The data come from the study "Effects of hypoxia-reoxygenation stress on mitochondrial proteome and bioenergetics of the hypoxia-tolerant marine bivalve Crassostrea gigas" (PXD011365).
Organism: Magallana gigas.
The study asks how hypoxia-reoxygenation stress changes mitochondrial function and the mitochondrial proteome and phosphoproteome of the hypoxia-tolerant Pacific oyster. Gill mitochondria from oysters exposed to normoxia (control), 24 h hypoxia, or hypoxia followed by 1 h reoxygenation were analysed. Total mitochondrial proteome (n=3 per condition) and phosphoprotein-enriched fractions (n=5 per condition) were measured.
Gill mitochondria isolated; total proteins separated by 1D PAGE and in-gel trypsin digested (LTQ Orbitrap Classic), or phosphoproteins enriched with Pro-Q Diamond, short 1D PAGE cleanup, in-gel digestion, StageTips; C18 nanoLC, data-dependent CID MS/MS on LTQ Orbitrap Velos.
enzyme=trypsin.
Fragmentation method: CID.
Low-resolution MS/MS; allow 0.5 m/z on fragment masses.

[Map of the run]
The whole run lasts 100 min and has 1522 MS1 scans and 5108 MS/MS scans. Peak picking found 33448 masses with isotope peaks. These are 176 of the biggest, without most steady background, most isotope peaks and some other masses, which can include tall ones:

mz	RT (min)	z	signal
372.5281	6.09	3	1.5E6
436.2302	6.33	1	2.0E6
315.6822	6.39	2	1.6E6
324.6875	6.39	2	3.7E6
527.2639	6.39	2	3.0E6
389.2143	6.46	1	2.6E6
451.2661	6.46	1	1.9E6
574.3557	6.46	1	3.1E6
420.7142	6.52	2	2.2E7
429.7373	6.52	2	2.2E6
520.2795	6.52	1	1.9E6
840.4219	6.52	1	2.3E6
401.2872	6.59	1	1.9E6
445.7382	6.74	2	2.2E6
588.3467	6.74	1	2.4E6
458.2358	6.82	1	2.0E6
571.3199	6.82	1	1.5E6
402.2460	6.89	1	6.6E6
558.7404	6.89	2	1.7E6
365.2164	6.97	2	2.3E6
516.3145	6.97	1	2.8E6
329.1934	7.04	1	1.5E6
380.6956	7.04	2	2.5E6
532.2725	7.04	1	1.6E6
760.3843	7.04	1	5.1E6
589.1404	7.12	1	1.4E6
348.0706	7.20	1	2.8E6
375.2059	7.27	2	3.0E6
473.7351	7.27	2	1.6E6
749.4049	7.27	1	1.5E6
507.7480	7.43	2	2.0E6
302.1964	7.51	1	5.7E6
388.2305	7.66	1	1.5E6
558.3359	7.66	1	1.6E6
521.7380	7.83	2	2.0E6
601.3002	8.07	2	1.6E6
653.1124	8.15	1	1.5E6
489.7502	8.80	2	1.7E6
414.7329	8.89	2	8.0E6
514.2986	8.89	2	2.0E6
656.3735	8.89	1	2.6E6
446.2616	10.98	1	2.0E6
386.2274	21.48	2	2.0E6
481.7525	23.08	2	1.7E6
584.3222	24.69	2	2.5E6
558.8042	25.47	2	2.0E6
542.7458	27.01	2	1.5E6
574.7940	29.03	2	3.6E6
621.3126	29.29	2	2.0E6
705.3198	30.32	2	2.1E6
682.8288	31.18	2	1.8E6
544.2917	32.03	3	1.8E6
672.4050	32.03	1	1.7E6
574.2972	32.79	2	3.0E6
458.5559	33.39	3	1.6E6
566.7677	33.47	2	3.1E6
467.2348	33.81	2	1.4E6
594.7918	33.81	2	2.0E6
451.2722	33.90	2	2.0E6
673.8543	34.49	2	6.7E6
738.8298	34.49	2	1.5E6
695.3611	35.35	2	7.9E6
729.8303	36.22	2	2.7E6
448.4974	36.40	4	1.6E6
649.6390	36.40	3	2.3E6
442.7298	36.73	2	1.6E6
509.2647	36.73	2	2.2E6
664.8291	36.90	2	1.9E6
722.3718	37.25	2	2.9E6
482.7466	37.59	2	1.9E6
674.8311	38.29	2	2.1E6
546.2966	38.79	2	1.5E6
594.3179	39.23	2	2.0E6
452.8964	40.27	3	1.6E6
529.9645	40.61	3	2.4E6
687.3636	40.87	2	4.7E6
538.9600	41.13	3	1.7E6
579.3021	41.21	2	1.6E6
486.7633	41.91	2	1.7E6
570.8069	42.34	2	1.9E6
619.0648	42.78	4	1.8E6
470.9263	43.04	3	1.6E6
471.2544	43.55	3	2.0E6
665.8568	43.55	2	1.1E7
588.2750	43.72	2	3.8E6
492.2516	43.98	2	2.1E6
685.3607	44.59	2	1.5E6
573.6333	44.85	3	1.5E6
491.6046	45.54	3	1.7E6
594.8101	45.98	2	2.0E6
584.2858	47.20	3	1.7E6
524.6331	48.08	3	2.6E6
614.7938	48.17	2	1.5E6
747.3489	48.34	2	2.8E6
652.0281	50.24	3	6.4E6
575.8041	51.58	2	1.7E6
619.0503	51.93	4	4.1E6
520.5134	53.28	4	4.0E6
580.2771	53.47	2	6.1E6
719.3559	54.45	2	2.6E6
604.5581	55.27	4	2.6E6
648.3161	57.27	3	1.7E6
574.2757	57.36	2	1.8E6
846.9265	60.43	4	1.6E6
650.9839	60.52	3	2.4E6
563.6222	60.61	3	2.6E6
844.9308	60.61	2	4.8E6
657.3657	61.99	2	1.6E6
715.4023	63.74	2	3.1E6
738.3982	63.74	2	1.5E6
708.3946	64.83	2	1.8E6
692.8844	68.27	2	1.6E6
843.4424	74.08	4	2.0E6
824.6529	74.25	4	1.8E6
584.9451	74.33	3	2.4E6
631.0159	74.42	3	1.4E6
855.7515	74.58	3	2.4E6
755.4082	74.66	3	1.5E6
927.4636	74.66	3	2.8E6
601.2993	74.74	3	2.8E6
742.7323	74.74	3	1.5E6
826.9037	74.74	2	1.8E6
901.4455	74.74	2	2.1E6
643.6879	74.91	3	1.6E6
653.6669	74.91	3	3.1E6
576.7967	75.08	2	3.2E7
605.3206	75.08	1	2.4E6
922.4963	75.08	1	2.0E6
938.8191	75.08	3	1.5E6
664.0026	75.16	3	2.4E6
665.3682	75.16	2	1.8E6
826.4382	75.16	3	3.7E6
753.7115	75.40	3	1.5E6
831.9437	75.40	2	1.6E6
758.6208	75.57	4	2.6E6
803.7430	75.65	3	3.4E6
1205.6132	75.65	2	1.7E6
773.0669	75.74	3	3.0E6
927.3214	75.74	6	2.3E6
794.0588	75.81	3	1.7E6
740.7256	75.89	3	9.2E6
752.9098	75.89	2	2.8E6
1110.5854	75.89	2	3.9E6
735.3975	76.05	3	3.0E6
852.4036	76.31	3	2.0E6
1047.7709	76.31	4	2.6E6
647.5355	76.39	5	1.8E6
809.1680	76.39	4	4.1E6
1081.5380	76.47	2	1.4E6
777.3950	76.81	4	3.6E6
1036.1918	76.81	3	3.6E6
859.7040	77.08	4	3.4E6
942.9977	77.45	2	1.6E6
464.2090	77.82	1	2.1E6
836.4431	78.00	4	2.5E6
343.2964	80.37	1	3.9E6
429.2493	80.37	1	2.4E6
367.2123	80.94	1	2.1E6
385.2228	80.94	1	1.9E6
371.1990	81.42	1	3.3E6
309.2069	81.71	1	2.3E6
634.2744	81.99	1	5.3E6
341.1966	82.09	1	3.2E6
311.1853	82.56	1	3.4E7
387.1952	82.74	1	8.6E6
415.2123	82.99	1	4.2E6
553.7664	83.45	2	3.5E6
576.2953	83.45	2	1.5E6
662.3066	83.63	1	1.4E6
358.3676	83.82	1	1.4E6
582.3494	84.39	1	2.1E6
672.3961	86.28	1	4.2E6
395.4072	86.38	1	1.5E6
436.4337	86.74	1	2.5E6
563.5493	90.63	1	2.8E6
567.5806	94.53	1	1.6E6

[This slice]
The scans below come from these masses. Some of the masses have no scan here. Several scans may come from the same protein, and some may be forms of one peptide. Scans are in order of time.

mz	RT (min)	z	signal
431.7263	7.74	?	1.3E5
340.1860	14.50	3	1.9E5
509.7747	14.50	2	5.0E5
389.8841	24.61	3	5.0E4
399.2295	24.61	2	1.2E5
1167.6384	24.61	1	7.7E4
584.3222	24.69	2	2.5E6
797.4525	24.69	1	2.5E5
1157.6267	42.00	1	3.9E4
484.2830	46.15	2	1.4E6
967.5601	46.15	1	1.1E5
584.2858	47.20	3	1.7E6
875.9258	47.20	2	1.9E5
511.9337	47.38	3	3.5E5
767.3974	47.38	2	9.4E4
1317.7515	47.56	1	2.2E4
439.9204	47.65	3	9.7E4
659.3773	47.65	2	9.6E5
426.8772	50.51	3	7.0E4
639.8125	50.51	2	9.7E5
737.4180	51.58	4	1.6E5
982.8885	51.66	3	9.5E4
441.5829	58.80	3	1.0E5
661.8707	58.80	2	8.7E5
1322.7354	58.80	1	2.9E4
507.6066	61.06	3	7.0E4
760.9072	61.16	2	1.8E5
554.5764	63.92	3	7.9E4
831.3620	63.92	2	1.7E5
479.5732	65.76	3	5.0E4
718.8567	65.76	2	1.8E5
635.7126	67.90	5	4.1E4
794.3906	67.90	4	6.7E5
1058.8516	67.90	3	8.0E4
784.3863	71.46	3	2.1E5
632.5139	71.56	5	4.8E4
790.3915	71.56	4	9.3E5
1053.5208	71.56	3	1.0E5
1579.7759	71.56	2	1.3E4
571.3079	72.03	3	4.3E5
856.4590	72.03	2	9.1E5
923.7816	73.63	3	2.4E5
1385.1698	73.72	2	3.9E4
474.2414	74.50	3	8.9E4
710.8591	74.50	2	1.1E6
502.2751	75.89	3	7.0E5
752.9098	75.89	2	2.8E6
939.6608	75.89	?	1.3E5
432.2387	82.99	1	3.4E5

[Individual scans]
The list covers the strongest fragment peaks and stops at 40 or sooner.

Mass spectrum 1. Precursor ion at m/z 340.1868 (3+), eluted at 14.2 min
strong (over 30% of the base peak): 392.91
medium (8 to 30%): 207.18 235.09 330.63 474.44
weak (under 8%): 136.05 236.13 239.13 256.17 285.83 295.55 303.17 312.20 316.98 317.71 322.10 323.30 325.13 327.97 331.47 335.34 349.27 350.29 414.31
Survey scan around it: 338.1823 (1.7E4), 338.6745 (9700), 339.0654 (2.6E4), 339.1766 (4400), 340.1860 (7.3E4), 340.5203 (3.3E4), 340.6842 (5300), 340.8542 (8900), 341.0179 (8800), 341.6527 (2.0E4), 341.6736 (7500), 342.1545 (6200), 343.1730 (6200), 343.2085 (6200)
First choice: AYDVRPAAR
Confidence: firm, 99%
From: NAD(P) transhydrogenase, mitochondrial (CGI_10012611, K1QU53, Magallana gigas)
Annotated peaks:
- y(4), 414.31
- y(6) 2+, 335.34
- y(7) 2+, 392.91
- y(8) 2+, 474.44
- b(2), 235.09
- b(3), 350.29
- a(2), 207.18
- a(3), 322.10
- immonium Y, 136.05

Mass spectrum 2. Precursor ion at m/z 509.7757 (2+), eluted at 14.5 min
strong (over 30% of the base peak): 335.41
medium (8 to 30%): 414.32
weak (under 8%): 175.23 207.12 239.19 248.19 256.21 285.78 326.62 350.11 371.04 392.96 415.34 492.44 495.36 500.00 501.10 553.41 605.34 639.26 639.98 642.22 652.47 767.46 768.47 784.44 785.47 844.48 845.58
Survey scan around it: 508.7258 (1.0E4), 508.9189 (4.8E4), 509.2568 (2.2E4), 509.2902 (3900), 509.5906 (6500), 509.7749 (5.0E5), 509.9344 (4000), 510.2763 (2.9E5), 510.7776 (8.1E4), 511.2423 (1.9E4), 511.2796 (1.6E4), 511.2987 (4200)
Same neutral mass as scan 1, at another charge and at about the same time. The peaks in common include that scan's y(4), y(6) 2+ and y(7) 2+.
First choice: AYDVRPAAR
Confidence: firm, 99%
From: NAD(P) transhydrogenase, mitochondrial (CGI_10012611, K1QU53, Magallana gigas)
Annotated peaks:
- y(1), 175.23
- y(4), 414.32
- y(6) 2+, 335.41
- y(7) 2+, 392.96
- b(5), 605.34
- b(8), 844.48
- y(7)-NH3, 767.46
- y(4) 13C, 415.34
- y(7)-NH3 13C, 768.47
- b(8) 13C, 845.58

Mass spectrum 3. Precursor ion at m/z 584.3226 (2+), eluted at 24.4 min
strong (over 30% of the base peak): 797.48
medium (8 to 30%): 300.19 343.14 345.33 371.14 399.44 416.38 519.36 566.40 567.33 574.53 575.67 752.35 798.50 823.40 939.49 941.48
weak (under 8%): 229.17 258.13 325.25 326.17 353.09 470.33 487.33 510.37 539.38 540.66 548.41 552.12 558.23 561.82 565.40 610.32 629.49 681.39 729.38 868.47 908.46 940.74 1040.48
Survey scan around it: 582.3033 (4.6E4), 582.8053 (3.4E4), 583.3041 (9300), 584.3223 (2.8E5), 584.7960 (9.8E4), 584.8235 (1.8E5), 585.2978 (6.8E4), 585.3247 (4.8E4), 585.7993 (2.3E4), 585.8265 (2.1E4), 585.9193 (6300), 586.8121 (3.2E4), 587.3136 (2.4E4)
First choice: LDAAPAAAAAPTK
Confidence: firm, 99%
From: NAD(P) transhydrogenase, mitochondrial (CGI_10012611, K1QU53, Magallana gigas)
Annotated peaks:
- y(3), 345.33
- y(4), 416.38
- y(5), 487.33
- y(6), 558.23
- y(7), 629.49
- y(9), 797.48
- y(9) 2+, 399.44
- y(10), 868.47
- y(11), 939.49
- b(2), 229.17
- b(3), 300.19
- b(4), 371.14
- b(6), 539.38
- b(7), 610.32
- b(8), 681.39
- b(9), 752.35
- b(10), 823.40
- b(4)-H2O, 353.09
- a(4), 343.14
- y(9) 13C, 798.50

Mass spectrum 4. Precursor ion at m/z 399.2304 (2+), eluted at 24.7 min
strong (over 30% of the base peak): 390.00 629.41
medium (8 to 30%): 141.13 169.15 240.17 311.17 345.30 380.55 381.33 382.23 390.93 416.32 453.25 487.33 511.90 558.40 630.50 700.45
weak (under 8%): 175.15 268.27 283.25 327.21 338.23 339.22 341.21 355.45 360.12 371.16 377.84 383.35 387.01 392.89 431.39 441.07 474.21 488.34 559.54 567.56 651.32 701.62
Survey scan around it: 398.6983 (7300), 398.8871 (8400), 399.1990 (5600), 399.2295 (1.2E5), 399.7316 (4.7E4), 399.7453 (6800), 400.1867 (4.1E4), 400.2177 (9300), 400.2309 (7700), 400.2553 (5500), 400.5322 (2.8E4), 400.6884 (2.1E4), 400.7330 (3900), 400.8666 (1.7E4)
Against scan 3, the neutral mass is about 370.18 Da lighter. Shared peaks include that scan's y(3), y(4), y(5), y(6) and y(7). Shifted by that mass: scan 3's b(6) to 169.15 (b(2) here), b(7) to 240.17 (b(3) here), b(8) to 311.17 (b(4) here), b(10) to 453.25 (b(6) here).
First choice: PAAAAAPTK
Confidence: firm, 99%
From: NAD(P) transhydrogenase, mitochondrial (CGI_10012611, K1QU53, Magallana gigas)
Annotated peaks:
- y(3), 345.30
- y(4), 416.32
- y(5), 487.33
- y(6), 558.40
- y(7), 629.41
- y(8), 700.45
- b(2), 169.15
- b(3), 240.17
- b(4), 311.17
- b(6), 453.25
- b(8), 651.32
- y(3)-H2O, 327.21
- a(2), 141.13
- a(4), 283.25
- precursor-H2O 2+, 390.00
- y(5) 13C, 488.34
- y(6) 13C, 559.54
- y(7) 13C, 630.50
- y(8) 13C, 701.62

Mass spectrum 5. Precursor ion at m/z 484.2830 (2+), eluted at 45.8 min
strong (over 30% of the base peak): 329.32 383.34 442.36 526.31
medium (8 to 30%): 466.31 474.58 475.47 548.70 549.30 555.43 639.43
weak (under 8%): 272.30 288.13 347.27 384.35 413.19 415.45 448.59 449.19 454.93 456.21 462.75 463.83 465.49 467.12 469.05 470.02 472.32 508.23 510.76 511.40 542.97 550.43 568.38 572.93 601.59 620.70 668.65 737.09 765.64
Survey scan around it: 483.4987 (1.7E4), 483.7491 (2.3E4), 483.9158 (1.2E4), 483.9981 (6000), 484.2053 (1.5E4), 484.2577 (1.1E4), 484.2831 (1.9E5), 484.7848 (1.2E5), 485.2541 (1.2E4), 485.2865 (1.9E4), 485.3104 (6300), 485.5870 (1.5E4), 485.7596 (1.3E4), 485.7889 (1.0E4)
First choice: SDPLLLPGR
Confidence: firm, 99%
From: NAD(P) transhydrogenase, mitochondrial (CGI_10012611, K1QU53, Magallana gigas)
Annotated peaks:
- y(3), 329.32
- y(4), 442.36
- y(5), 555.43
- y(7), 765.64
- y(7) 2+, 383.34
- b(4), 413.19
- b(5), 526.31
- b(6), 639.43

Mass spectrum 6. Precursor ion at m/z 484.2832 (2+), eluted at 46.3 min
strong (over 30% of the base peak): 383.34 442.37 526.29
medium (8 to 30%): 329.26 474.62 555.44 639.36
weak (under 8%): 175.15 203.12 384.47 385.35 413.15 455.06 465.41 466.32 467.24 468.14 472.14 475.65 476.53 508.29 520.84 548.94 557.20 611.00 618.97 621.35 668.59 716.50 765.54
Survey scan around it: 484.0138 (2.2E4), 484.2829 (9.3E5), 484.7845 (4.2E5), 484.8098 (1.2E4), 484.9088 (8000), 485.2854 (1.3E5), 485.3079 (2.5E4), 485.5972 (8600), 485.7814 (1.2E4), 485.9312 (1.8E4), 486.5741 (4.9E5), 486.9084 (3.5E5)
Same precursor as scan 5. Shared peaks include that scan's b(4), b(5), b(6), y(3), y(4), y(5) and y(7) 2+.
First choice: SDPLLLPGR
Confidence: firm, 99%
From: NAD(P) transhydrogenase, mitochondrial (CGI_10012611, K1QU53, Magallana gigas)
Annotated peaks:
- y(3), 329.26
- y(4), 442.37
- y(5), 555.44
- y(6), 668.59
- y(7) 2+, 383.34
- b(2), 203.12
- b(4), 413.15
- b(5), 526.29
- b(6), 639.36
- b(5)-H2O, 508.29
- b(6)-H2O, 621.35

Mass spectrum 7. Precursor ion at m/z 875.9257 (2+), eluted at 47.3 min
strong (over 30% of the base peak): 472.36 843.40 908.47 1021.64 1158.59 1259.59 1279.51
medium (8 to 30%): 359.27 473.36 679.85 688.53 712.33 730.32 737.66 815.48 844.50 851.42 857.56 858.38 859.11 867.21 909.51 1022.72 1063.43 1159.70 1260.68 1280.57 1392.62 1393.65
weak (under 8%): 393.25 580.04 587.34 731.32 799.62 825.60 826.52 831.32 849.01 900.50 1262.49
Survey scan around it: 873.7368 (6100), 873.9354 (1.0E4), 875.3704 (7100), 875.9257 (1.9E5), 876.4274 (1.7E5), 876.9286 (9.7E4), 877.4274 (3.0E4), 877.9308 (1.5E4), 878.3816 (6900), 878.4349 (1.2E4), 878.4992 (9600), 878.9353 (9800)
First choice: YNDVTHIGYTDLPSR
Confidence: firm, 99%
From: NAD(P) transhydrogenase, mitochondrial (CGI_10012611, K1QU53, Magallana gigas)
Annotated peaks:
- y(3), 359.27
- y(4), 472.36
- y(5), 587.34
- y(7), 851.42
- y(8), 908.47
- y(9), 1021.64
- y(10), 1158.59
- y(10) 2+, 580.04
- y(11), 1259.59
- y(12) 2+, 679.85
- y(13) 2+, 737.66
- b(3), 393.25
- b(6), 730.32
- b(7), 843.40
- b(8), 900.50
- b(9), 1063.43
- b(11), 1279.51
- b(12), 1392.62
- b(6)-H2O, 712.33
- b(7)-NH3, 826.52
- b(11)-NH3, 1262.49
- y(6) or b(12)-NH3 2+, 688.53
- precursor-H2O 2+, 867.21
- y(4) 13C, 473.36
- b(6) 13C, 731.32
- b(7) 13C, 844.50
- y(8) 13C, 909.51
- y(9) 13C, 1022.72
- y(10) 13C, 1159.70
- y(11) 13C, 1260.68
- b(11) 13C, 1280.57
- b(12) 13C, 1393.65

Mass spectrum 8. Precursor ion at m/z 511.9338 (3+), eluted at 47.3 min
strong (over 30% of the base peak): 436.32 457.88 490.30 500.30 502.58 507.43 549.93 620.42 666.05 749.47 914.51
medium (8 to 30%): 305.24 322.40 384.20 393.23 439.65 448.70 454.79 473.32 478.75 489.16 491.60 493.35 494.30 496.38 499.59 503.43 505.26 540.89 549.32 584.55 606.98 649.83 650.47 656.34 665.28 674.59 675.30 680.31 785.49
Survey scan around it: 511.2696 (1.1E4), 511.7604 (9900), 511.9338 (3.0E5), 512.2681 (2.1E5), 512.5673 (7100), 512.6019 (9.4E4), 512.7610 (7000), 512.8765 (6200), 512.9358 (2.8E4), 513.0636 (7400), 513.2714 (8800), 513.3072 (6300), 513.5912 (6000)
First choice: VRAPMTEEIANFR
Confidence: firm, 99%
From: NAD(P) transhydrogenase, mitochondrial (CGI_10012611, K1QU53, Magallana gigas)
Annotated peaks:
- y(2), 322.40
- y(3), 436.32
- y(4), 507.43
- y(5), 620.42
- y(6), 749.47
- y(8) 2+, 490.30
- b(6), 656.34
- b(7), 785.49
- b(7) 2+, 393.23
- b(8), 914.51
- b(8) 2+, 457.88
- b(10) 2+, 549.93
- b(11) 2+, 606.98
- b(12) 2+, 680.31
- y(2)-NH3, 305.24
- b(10)-H2O 2+, 540.89

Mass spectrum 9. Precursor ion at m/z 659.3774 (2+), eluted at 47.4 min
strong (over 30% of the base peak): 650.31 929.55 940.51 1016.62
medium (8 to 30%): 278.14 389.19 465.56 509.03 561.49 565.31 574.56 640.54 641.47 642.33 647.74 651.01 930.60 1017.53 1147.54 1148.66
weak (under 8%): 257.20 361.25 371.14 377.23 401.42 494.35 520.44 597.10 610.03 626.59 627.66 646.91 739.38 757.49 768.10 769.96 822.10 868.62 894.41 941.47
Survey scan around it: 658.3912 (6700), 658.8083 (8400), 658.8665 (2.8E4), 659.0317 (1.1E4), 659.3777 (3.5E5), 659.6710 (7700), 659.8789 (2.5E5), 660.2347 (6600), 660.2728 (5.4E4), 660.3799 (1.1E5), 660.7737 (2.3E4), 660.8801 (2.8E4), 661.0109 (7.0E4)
First choice: VAMSPATVTVLTK
Confidence: firm, 99%
From: NAD(P) transhydrogenase, mitochondrial (CGI_10012611, K1QU53, Magallana gigas)
Annotated peaks:
- y(3), 361.25
- y(5), 561.49
- y(9), 929.55
- y(9) 2+, 465.56
- y(10), 1016.62
- y(10) 2+, 509.03
- y(11), 1147.54
- y(11) 2+, 574.56
- y(12) 2+, 610.03
- b(4), 389.19
- b(8), 757.49
- y(11)-H2O 2+, 565.31
- b(4)-H2O, 371.14
- b(8)-H2O, 739.38
- precursor-H2O 2+, 650.31
- y(9) 13C, 930.60
- y(10) 13C, 1017.53
- y(11) 13C, 1148.66

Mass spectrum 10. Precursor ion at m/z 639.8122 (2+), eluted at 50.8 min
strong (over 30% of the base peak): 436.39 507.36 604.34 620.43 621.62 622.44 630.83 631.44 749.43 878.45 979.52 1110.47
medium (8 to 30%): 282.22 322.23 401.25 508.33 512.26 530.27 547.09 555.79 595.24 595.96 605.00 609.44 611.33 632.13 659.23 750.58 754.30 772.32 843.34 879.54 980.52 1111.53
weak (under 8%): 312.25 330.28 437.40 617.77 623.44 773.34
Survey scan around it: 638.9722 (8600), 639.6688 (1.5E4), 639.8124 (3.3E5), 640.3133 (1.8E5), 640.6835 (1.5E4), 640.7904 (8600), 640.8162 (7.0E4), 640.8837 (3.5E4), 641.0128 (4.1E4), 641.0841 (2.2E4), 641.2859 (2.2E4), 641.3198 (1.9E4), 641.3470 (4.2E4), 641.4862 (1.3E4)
Relative to scan 8, the neutral mass is about 255.17 Da lighter. Shared peaks include that scan's y(2), y(3), y(4), y(5) and y(6). Shifted by that mass: scan 8's b(6) to 401.25 (b(4) here), b(7) to 530.27 (b(5) here), b(8) to 659.23 (b(6) here).
First choice: APMTEEIANFR
Confidence: firm, 99%
From: NAD(P) transhydrogenase, mitochondrial (CGI_10012611, K1QU53, Magallana gigas)
Annotated peaks:
- y(2), 322.23
- y(3), 436.39
- y(4), 507.36
- y(5), 620.43
- y(6), 749.43
- y(7), 878.45
- y(8), 979.52
- y(9), 1110.47
- y(9) 2+, 555.79
- y(10) 2+, 604.34
- b(4), 401.25
- b(5), 530.27
- b(6), 659.23
- b(7), 772.32
- b(8), 843.34
- b(3)-H2O, 282.22
- b(5)-H2O, 512.26
- b(7)-H2O, 754.30
- precursor-H2O 2+, 630.83
- y(3) 13C, 437.40
- y(4) 13C, 508.33
- y(6) 13C, 750.58
- b(7) 13C, 773.34
- y(7) 13C, 879.54
- y(8) 13C, 980.52
- y(9) 13C, 1111.53

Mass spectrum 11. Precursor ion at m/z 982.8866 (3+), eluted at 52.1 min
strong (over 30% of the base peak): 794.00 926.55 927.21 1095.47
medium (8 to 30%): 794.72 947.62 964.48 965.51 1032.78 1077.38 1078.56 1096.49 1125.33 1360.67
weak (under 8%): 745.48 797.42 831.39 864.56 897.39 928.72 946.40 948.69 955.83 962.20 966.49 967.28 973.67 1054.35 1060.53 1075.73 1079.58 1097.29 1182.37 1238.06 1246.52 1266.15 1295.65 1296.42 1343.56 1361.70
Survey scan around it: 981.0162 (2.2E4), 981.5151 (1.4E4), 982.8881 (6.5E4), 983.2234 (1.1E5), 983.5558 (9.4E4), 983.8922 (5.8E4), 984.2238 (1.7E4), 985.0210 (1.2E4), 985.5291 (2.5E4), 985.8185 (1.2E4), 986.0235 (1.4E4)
First choice: GSIVVQNGQVLPPAPPPKLDAAPAAAAAPTK
Confidence: good, 90%
From: NAD(P) transhydrogenase, mitochondrial (CGI_10012611, K1QU53, Magallana gigas)
Annotated peaks:
- y(9), 797.42
- y(12), 1054.35
- y(16) 2+, 745.48
- y(17) 2+, 794.00
- y(20) 2+, 926.55
- y(22) 2+, 1032.78
- y(24) 2+, 1125.33
- y(25) 2+, 1182.37
- b(11), 1095.47
- b(14), 1360.67
- b(22) 2+, 1075.73
- b(27) 2+, 1266.15
- b(10)-H2O, 964.48
- b(10)-NH3, 965.51
- b(11)-H2O, 1077.38
- b(11)-NH3, 1078.56
- b(10)-NH3 13C, 966.49
- b(11)-NH3 13C, 1079.58
- b(14) 13C, 1361.70

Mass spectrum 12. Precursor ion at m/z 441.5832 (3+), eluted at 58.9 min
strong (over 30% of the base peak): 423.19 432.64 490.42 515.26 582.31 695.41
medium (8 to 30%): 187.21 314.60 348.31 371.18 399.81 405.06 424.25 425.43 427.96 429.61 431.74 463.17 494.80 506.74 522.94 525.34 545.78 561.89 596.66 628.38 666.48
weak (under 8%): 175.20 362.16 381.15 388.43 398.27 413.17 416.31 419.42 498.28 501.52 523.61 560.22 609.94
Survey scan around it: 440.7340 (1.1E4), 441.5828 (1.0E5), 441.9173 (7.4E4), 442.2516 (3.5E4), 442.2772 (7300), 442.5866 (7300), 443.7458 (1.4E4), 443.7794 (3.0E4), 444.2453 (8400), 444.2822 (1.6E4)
First choice: SLTNVILGGYGTK
Confidence: firm, 99%
From: NAD(P) transhydrogenase, mitochondrial (CGI_10012611, K1QU53, Magallana gigas)
Annotated peaks:
- y(5), 525.34
- y(6), 582.31
- y(7), 695.41
- y(7) 2+, 348.31
- y(8) 2+, 405.06
- y(11) 2+, 561.89
- b(4), 416.31
- b(5), 515.26
- b(6), 628.38
- b(6) 2+, 314.60
- b(7) 2+, 371.18
- b(8) 2+, 399.81
- b(4)-H2O, 398.27
- b(5)-NH3, 498.28
- b(7)-H2O 2+, 362.16
- b(9)-H2O 2+, 419.42

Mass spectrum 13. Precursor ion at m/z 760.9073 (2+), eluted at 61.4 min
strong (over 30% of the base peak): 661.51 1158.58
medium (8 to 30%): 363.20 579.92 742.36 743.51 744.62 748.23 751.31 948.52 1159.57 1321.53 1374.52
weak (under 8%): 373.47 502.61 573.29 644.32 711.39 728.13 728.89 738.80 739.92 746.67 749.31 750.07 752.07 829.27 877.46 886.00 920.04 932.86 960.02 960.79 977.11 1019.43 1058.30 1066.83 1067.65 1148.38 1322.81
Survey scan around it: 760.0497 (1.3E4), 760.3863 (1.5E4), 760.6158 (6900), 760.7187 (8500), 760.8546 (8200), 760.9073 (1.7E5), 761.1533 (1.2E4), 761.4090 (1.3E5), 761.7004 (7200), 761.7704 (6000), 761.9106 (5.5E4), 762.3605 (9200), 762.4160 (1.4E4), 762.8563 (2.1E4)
First choice: AQYPIAEM[Oxidation]VELLK
Confidence: firm, 99%
From: NAD(P) transhydrogenase, mitochondrial (CGI_10012611, K1QU53, Magallana gigas)
Annotated peaks:
- y(3), 373.47
- y(6), 748.23
- y(7), 877.46
- y(8), 948.52
- y(10), 1158.58
- y(10) 2+, 579.92
- y(11), 1321.53
- y(11) 2+, 661.51
- b(3), 363.20
- b(5), 573.29
- b(6), 644.32
- b(9), 1019.43
- b(10), 1148.38
- b(12), 1374.52
- y(6) 13C, 749.31
- y(10) 13C, 1159.57

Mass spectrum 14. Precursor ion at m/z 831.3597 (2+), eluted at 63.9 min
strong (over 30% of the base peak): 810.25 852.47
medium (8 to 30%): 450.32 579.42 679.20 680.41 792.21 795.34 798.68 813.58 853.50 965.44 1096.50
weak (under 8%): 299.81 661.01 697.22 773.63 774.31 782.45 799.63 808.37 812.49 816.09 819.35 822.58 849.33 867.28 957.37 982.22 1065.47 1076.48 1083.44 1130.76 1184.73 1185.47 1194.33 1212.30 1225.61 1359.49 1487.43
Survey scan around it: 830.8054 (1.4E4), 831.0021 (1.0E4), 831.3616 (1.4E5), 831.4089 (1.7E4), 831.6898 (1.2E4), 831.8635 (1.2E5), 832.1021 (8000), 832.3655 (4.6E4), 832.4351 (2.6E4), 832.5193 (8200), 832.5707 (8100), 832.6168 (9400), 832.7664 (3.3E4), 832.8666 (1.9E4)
First choice: SSFDEMIGDTEFQR
Confidence: firm, 99%
From: 2-oxoglutarate dehydrogenase, mitochondrial (A0A8W8HLX2, Magallana gigas)
Annotated peaks:
- y(3), 450.32
- y(4), 579.42
- y(5), 680.41
- y(6), 795.34
- y(7), 852.47
- y(8), 965.44
- y(9), 1096.50
- y(10), 1225.61
- b(6), 697.22
- b(7), 810.25
- b(8), 867.28
- b(9), 982.22
- b(10), 1083.44
- b(11), 1212.30
- b(12), 1359.49
- b(6)-H2O, 679.20
- b(7)-H2O, 792.21
- b(8)-H2O, 849.33
- b(10)-H2O, 1065.47
- b(11)-H2O, 1194.33
- a(7), 782.45
- y(7) 13C, 853.50

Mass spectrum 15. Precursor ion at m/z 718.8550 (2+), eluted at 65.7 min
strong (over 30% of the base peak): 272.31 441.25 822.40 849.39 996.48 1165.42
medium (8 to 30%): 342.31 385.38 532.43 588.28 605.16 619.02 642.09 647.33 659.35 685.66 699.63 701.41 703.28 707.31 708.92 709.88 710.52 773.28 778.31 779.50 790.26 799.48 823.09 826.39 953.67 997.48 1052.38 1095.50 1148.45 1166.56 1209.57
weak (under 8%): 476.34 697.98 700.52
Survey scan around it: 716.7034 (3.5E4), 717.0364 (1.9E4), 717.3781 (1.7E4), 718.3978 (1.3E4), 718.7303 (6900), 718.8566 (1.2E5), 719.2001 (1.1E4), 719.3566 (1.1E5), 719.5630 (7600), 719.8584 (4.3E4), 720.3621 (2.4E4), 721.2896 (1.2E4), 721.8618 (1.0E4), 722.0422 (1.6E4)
First choice: NLNVFAMDM[Oxidation]IPR
Confidence: firm, 99%
From: NAD(P) transhydrogenase, mitochondrial (CGI_10012611, K1QU53, Magallana gigas)
Annotated peaks:
- y(2), 272.31
- y(3), 385.38
- y(4), 532.43
- y(5), 647.33
- y(6), 778.31
- y(7), 849.39
- y(8), 996.48
- y(9), 1095.50
- y(10), 1209.57
- b(3), 342.31
- b(4), 441.25
- b(5), 588.28
- b(6), 659.35
- b(7), 790.26
- b(9), 1052.38
- b(10), 1165.42
- b(7)-NH3, 773.28
- b(10)-NH3, 1148.45
- y(6) 13C, 779.50
- y(8) 13C, 997.48
- b(10) 13C, 1166.56

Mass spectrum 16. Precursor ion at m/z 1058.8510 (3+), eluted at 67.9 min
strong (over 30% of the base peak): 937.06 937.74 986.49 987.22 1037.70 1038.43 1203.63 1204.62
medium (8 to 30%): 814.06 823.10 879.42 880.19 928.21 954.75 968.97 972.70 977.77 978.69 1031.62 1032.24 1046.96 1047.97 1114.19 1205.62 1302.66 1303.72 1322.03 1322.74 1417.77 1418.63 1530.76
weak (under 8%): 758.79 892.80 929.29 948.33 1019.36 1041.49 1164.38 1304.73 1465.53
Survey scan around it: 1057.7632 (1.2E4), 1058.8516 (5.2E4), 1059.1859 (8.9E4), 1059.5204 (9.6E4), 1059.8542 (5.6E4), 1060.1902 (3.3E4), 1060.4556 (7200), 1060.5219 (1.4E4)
First choice: STGTGKPM[Oxidation]EITGTHTEIDVPSAVEMITEAR
Confidence: good, 90%
From: NAD(P) transhydrogenase, mitochondrial (CGI_10012611, K1QU53, Magallana gigas)
Annotated peaks:
- y(8), 948.33
- y(11), 1203.63
- y(12), 1302.66
- y(13), 1417.77
- y(14), 1530.76
- y(24) 2+, 1322.03
- b(15) 2+, 758.79
- b(16) 2+, 823.10
- b(17) 2+, 879.42
- b(18) 2+, 937.06
- b(19) 2+, 986.49
- b(22) 2+, 1114.19
- b(16)-H2O 2+, 814.06
- y(11) 13C, 1204.62
- y(12) 13C, 1303.72
- y(13) 13C, 1418.63

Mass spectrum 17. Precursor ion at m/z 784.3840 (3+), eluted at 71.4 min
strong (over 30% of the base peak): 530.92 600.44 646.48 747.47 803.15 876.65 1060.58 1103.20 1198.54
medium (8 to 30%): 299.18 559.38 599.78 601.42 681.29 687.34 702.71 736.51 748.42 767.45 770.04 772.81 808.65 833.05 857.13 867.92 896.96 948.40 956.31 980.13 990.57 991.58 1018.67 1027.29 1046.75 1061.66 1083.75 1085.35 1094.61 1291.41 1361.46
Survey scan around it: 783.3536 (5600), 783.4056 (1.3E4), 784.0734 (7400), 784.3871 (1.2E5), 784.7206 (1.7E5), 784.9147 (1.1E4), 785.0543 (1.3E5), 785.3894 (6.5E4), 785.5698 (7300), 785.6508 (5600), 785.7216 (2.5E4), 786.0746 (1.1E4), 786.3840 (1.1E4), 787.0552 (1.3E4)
First choice: NALAQETEVELYNEFPDQIK
Confidence: firm, 99%
From: Ras-related protein Rab-7a (CGI_10001648, K1PZ08, Magallana gigas)
Annotated peaks:
- y(5), 600.44
- y(6), 747.47
- y(8), 990.57
- y(17) 2+, 1027.29
- y(18) 2+, 1083.75
- b(3), 299.18
- b(9), 956.31
- b(10), 1085.35
- b(11), 1198.54
- b(11) 2+, 599.78
- b(12) 2+, 681.29
- b(14) 2+, 803.15
- b(18) 2+, 1046.75
- b(19) 2+, 1103.20
- b(15) 2+ or y(7), 876.65
- y(5) 13C, 601.42
- y(6) 13C, 748.42

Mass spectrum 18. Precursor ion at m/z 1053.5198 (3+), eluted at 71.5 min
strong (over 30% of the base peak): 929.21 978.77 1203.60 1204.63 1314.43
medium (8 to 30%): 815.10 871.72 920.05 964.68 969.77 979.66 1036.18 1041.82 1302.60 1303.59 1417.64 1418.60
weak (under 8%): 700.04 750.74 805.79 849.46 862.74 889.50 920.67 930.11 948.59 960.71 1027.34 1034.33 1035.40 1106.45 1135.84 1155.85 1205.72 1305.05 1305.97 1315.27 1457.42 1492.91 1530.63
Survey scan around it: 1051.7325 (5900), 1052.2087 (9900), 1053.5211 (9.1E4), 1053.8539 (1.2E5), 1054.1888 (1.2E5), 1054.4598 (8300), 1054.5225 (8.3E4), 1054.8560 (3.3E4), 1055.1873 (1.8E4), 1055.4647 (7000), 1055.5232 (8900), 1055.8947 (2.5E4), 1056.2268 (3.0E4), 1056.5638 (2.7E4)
Against scan 16, the neutral mass is about 15.99 Da lighter. Shared peaks include that scan's y(8), y(11), y(12), y(13) and y(14). Shifted by that mass, divided by the ion's charge: that scan's b(16) 2+ to 815.10, b(17) 2+ to 871.72, b(18) 2+ to 929.21, b(19) 2+ to 978.77, y(24) 2+ to 1314.43.
First choice: STGTGKPMEITGTHTEIDVPSAVEMITEAR
Confidence: good, 90%
From: NAD(P) transhydrogenase, mitochondrial (CGI_10012611, K1QU53, Magallana gigas)
Annotated peaks:
- y(7), 849.46
- y(8), 948.59
- y(10), 1106.45
- y(11), 1203.60
- y(12), 1302.60
- y(13), 1417.64
- y(14), 1530.63
- y(21) 2+, 1135.84
- y(24) 2+, 1314.43
- b(9), 889.50
- b(14) 2+, 700.04
- b(16) 2+, 815.10
- b(17) 2+, 871.72
- b(18) 2+, 929.21
- b(19) 2+, 978.77
- b(23) 2+, 1155.85
- b(29) 2+, 1492.91
- b(18)-H2O 2+, 920.05
- y(11) 13C, 1204.63
- y(12) 13C, 1303.59
- y(13) 13C, 1418.60

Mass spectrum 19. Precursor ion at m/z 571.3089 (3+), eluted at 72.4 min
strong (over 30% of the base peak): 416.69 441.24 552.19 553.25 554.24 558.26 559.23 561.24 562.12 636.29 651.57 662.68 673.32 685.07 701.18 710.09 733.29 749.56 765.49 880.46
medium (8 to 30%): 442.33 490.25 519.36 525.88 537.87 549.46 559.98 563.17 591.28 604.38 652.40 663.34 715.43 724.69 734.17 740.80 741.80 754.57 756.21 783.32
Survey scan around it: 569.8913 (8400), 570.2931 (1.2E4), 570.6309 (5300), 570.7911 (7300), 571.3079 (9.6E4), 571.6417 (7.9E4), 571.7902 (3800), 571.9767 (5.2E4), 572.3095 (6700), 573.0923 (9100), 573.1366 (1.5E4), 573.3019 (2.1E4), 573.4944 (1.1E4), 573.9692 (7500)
First choice: TLGVGYAAVDNPIFFK
Confidence: firm, 99%
From: NAD(P) transhydrogenase, mitochondrial (CGI_10012611, K1QU53, Magallana gigas)
Annotated peaks:
- y(3), 441.24
- y(5), 651.57
- y(6), 765.49
- y(7), 880.46
- y(8) 2+, 490.25
- y(9) 2+, 525.88
- y(10) 2+, 561.24
- y(14) 2+, 749.56
- b(6), 591.28
- b(8), 733.29
- b(9) 2+, 416.69
- b(13) 2+, 636.29
- b(14) 2+, 710.09
- b(15) 2+, 783.32
- b(8)-H2O, 715.43
- b(8) 13C, 734.17

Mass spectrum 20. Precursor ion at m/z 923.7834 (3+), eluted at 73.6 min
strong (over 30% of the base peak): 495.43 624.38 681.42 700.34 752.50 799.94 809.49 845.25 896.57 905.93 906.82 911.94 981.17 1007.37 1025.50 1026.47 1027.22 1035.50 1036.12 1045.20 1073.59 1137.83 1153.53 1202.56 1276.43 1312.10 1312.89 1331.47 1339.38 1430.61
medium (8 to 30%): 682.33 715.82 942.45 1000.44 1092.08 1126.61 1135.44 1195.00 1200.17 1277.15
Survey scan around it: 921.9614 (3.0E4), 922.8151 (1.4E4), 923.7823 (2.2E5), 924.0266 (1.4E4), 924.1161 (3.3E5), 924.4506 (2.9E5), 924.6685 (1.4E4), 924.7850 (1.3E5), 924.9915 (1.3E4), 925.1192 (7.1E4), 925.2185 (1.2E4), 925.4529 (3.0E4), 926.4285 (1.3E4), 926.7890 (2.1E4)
First choice: EQIESLGGQFLEVSVQESGAGEGGYAK
Confidence: firm, 99%
From: NAD(P) transhydrogenase, mitochondrial (CGI_10012611, K1QU53, Magallana gigas)
Annotated peaks:
- y(5), 495.43
- y(6), 624.38
- y(7), 681.42
- y(8), 752.50
- y(9), 809.49
- y(10), 896.57
- y(11), 1025.50
- y(12), 1153.53
- y(20) 2+, 1007.37
- y(21) 2+, 1035.50
- y(22) 2+, 1092.08
- y(24) 2+, 1200.17
- b(6), 700.34
- b(9), 942.45
- b(11), 1202.56
- b(13), 1430.61
- b(13) 2+, 715.82
- b(18) 2+, 981.17
- b(20) 2+, 1045.20
- b(21) 2+, 1073.59
- b(24) 2+, 1195.00
- b(26) 2+, 1312.10
- y(23)-H2O 2+, 1126.61
- b(15)-H2O 2+, 799.94
- b(19)-H2O 2+, 1000.44
- y(23) 2+ or y(12)-H2O, 1135.44
- y(7) 13C, 682.33

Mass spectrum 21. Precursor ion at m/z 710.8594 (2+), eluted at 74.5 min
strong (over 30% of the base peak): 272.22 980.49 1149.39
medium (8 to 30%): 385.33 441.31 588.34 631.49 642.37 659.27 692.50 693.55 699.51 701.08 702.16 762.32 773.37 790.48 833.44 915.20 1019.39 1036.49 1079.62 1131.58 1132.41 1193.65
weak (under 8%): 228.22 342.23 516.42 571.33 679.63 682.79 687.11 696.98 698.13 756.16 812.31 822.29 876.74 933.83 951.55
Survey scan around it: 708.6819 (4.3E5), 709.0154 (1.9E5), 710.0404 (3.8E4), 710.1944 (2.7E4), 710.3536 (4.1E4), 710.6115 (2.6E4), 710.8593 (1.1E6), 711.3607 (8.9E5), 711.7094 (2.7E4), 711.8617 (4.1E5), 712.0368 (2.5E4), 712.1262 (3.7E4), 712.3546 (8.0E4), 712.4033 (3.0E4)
Compared with scan 15, this peptide measures about 15.99 Da lighter. Recurring here: that scan's b(3), b(4), b(5), b(6), b(7), y(2) and y(3). Moved by the same mass: scan 15's b(9) to 1036.49, b(10) to 1149.39, y(4) to 516.42, y(5) to 631.49, y(6) to 762.32.
First choice: NLNVFAMDMIPR
Confidence: firm, 99%
From: NAD(P) transhydrogenase, mitochondrial (CGI_10012611, K1QU53, Magallana gigas)
Annotated peaks:
- y(2), 272.22
- y(3), 385.33
- y(4), 516.42
- y(5), 631.49
- y(6), 762.32
- y(7), 833.44
- y(8), 980.49
- y(9), 1079.62
- y(10), 1193.65
- b(2), 228.22
- b(3), 342.23
- b(4), 441.31
- b(5), 588.34
- b(6), 659.27
- b(7), 790.48
- b(9), 1036.49
- b(10), 1149.39
- b(5)-NH3, 571.33
- b(6)-NH3, 642.37
- b(7)-NH3, 773.37
- b(9)-NH3, 1019.39
- b(10)-H2O, 1131.58

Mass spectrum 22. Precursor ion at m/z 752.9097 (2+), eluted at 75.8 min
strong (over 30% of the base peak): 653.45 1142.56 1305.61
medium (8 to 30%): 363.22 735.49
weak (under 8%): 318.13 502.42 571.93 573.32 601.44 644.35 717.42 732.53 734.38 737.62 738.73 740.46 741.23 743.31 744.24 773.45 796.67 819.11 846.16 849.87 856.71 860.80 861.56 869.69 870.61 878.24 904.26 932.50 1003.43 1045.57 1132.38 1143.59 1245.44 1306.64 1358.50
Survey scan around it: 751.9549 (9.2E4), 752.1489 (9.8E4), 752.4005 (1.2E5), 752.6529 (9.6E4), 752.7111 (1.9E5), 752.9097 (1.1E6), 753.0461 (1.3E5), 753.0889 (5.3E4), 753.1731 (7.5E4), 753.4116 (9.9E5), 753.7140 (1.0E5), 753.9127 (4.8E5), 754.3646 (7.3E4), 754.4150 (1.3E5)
Relative to scan 13, the neutral mass is about 16.00 Da lighter. Recurring here: that scan's b(3) and b(6). Moved by the same mass: scan 13's b(9) to 1003.43, b(12) to 1358.50, y(6) to 732.53, y(7) to 861.56, y(8) to 932.50.
First choice: AQYPIAEMVELLK
Confidence: firm, 99%
From: NAD(P) transhydrogenase, mitochondrial (CGI_10012611, K1QU53, Magallana gigas)
Annotated peaks:
- y(4), 502.42
- y(6), 732.53
- y(7), 861.56
- y(8), 932.50
- y(9), 1045.57
- y(10), 1142.56
- y(10) 2+, 571.93
- y(11), 1305.61
- y(11) 2+, 653.45
- b(3), 363.22
- b(6), 644.35
- b(7), 773.45
- b(9), 1003.43
- b(11), 1245.44
- b(12), 1358.50
- y(10) 13C, 1143.59
- y(11) 13C, 1306.64

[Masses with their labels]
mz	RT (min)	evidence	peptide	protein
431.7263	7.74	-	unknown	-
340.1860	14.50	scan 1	AYDVRPAAR	NAD(P) transhydrogenase, mitochondrial (K1QU53)
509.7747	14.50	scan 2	AYDVRPAAR	NAD(P) transhydrogenase, mitochondrial (K1QU53)
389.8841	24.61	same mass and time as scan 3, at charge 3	LDAAPAAAAAPTK	NAD(P) transhydrogenase, mitochondrial (K1QU53)
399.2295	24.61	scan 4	PAAAAAPTK	NAD(P) transhydrogenase, mitochondrial (K1QU53)
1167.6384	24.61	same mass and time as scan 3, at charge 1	LDAAPAAAAAPTK	NAD(P) transhydrogenase, mitochondrial (K1QU53)
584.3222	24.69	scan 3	LDAAPAAAAAPTK	NAD(P) transhydrogenase, mitochondrial (K1QU53)
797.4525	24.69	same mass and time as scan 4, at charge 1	PAAAAAPTK	NAD(P) transhydrogenase, mitochondrial (K1QU53)
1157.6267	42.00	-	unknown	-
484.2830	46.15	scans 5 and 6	SDPLLLPGR	NAD(P) transhydrogenase, mitochondrial (K1QU53)
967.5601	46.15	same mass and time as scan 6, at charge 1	SDPLLLPGR	NAD(P) transhydrogenase, mitochondrial (K1QU53)
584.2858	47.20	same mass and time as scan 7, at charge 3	YNDVTHIGYTDLPSR	NAD(P) transhydrogenase, mitochondrial (K1QU53)
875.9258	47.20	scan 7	YNDVTHIGYTDLPSR	NAD(P) transhydrogenase, mitochondrial (K1QU53)
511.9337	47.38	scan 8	VRAPMTEEIANFR	NAD(P) transhydrogenase, mitochondrial (K1QU53)
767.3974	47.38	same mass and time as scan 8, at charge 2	VRAPMTEEIANFR	NAD(P) transhydrogenase, mitochondrial (K1QU53)
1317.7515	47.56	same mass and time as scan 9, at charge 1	VAMSPATVTVLTK	NAD(P) transhydrogenase, mitochondrial (K1QU53)
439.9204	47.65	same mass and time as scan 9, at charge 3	VAMSPATVTVLTK	NAD(P) transhydrogenase, mitochondrial (K1QU53)
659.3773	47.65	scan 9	VAMSPATVTVLTK	NAD(P) transhydrogenase, mitochondrial (K1QU53)
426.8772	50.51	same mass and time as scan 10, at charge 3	APMTEEIANFR	NAD(P) transhydrogenase, mitochondrial (K1QU53)
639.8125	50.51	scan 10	APMTEEIANFR	NAD(P) transhydrogenase, mitochondrial (K1QU53)
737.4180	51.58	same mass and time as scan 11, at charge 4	GSIVVQNGQVLPPAPPPKLDAAPAAAAAPTK	NAD(P) transhydrogenase, mitochondrial (K1QU53)
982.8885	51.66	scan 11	GSIVVQNGQVLPPAPPPKLDAAPAAAAAPTK	NAD(P) transhydrogenase, mitochondrial (K1QU53)
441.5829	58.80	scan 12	SLTNVILGGYGTK	NAD(P) transhydrogenase, mitochondrial (K1QU53)
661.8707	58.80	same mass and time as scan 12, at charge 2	SLTNVILGGYGTK	NAD(P) transhydrogenase, mitochondrial (K1QU53)
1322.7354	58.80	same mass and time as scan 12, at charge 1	SLTNVILGGYGTK	NAD(P) transhydrogenase, mitochondrial (K1QU53)
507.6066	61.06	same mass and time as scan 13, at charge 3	AQYPIAEM[Oxidation]VELLK	NAD(P) transhydrogenase, mitochondrial (K1QU53)
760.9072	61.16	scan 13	AQYPIAEM[Oxidation]VELLK	NAD(P) transhydrogenase, mitochondrial (K1QU53)
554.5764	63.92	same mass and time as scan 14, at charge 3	SSFDEMIGDTEFQR	2-oxoglutarate dehydrogenase, mitochondrial (A0A8W8HLX2)
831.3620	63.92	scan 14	SSFDEMIGDTEFQR	2-oxoglutarate dehydrogenase, mitochondrial (A0A8W8HLX2)
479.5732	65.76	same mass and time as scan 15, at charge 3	NLNVFAMDM[Oxidation]IPR	NAD(P) transhydrogenase, mitochondrial (K1QU53)
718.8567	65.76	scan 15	NLNVFAMDM[Oxidation]IPR	NAD(P) transhydrogenase, mitochondrial (K1QU53)
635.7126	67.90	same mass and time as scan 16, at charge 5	STGTGKPM[Oxidation]EITGTHTEIDVPSAVEMITEAR	NAD(P) transhydrogenase, mitochondrial (K1QU53)
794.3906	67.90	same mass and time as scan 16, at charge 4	STGTGKPM[Oxidation]EITGTHTEIDVPSAVEMITEAR	NAD(P) transhydrogenase, mitochondrial (K1QU53)
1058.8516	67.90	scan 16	STGTGKPM[Oxidation]EITGTHTEIDVPSAVEMITEAR	NAD(P) transhydrogenase, mitochondrial (K1QU53)
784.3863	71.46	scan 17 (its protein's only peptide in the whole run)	NALAQETEVELYNEFPDQIK	Ras-related protein Rab-7a (K1PZ08) (rests on one peptide)
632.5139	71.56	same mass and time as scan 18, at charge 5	STGTGKPMEITGTHTEIDVPSAVEMITEAR	NAD(P) transhydrogenase, mitochondrial (K1QU53)
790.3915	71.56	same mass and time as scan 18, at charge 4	STGTGKPMEITGTHTEIDVPSAVEMITEAR	NAD(P) transhydrogenase, mitochondrial (K1QU53)
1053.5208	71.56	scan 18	STGTGKPMEITGTHTEIDVPSAVEMITEAR	NAD(P) transhydrogenase, mitochondrial (K1QU53)
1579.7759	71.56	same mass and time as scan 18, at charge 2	STGTGKPMEITGTHTEIDVPSAVEMITEAR	NAD(P) transhydrogenase, mitochondrial (K1QU53)
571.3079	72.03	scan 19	TLGVGYAAVDNPIFFK	NAD(P) transhydrogenase, mitochondrial (K1QU53)
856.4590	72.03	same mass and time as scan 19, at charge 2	TLGVGYAAVDNPIFFK	NAD(P) transhydrogenase, mitochondrial (K1QU53)
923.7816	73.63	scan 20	EQIESLGGQFLEVSVQESGAGEGGYAK	NAD(P) transhydrogenase, mitochondrial (K1QU53)
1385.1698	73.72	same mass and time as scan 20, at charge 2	EQIESLGGQFLEVSVQESGAGEGGYAK	NAD(P) transhydrogenase, mitochondrial (K1QU53)
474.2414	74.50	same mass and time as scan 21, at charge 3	NLNVFAMDMIPR	NAD(P) transhydrogenase, mitochondrial (K1QU53)
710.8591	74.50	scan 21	NLNVFAMDMIPR	NAD(P) transhydrogenase, mitochondrial (K1QU53)
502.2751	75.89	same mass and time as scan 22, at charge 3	AQYPIAEMVELLK	NAD(P) transhydrogenase, mitochondrial (K1QU53)
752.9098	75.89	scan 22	AQYPIAEMVELLK	NAD(P) transhydrogenase, mitochondrial (K1QU53)
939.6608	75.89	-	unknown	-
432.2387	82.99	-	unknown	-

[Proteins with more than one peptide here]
- Scans 1, 2, 3, 4, 5, 6, 7, 8, 9, 10, 11, 12, 13, 15, 16, 18, 19, 20, 21 and 22: 15 peptides of NAD(P) transhydrogenase, mitochondrial (CGI_10012611, K1QU53, Magallana gigas). These scans cover residues 68-80, 124-136, 161-172, 445-480, 558-572, 609-639, 951-959, 1065-1107, 1122-1134 and 1226-1241 of its 1269 residues.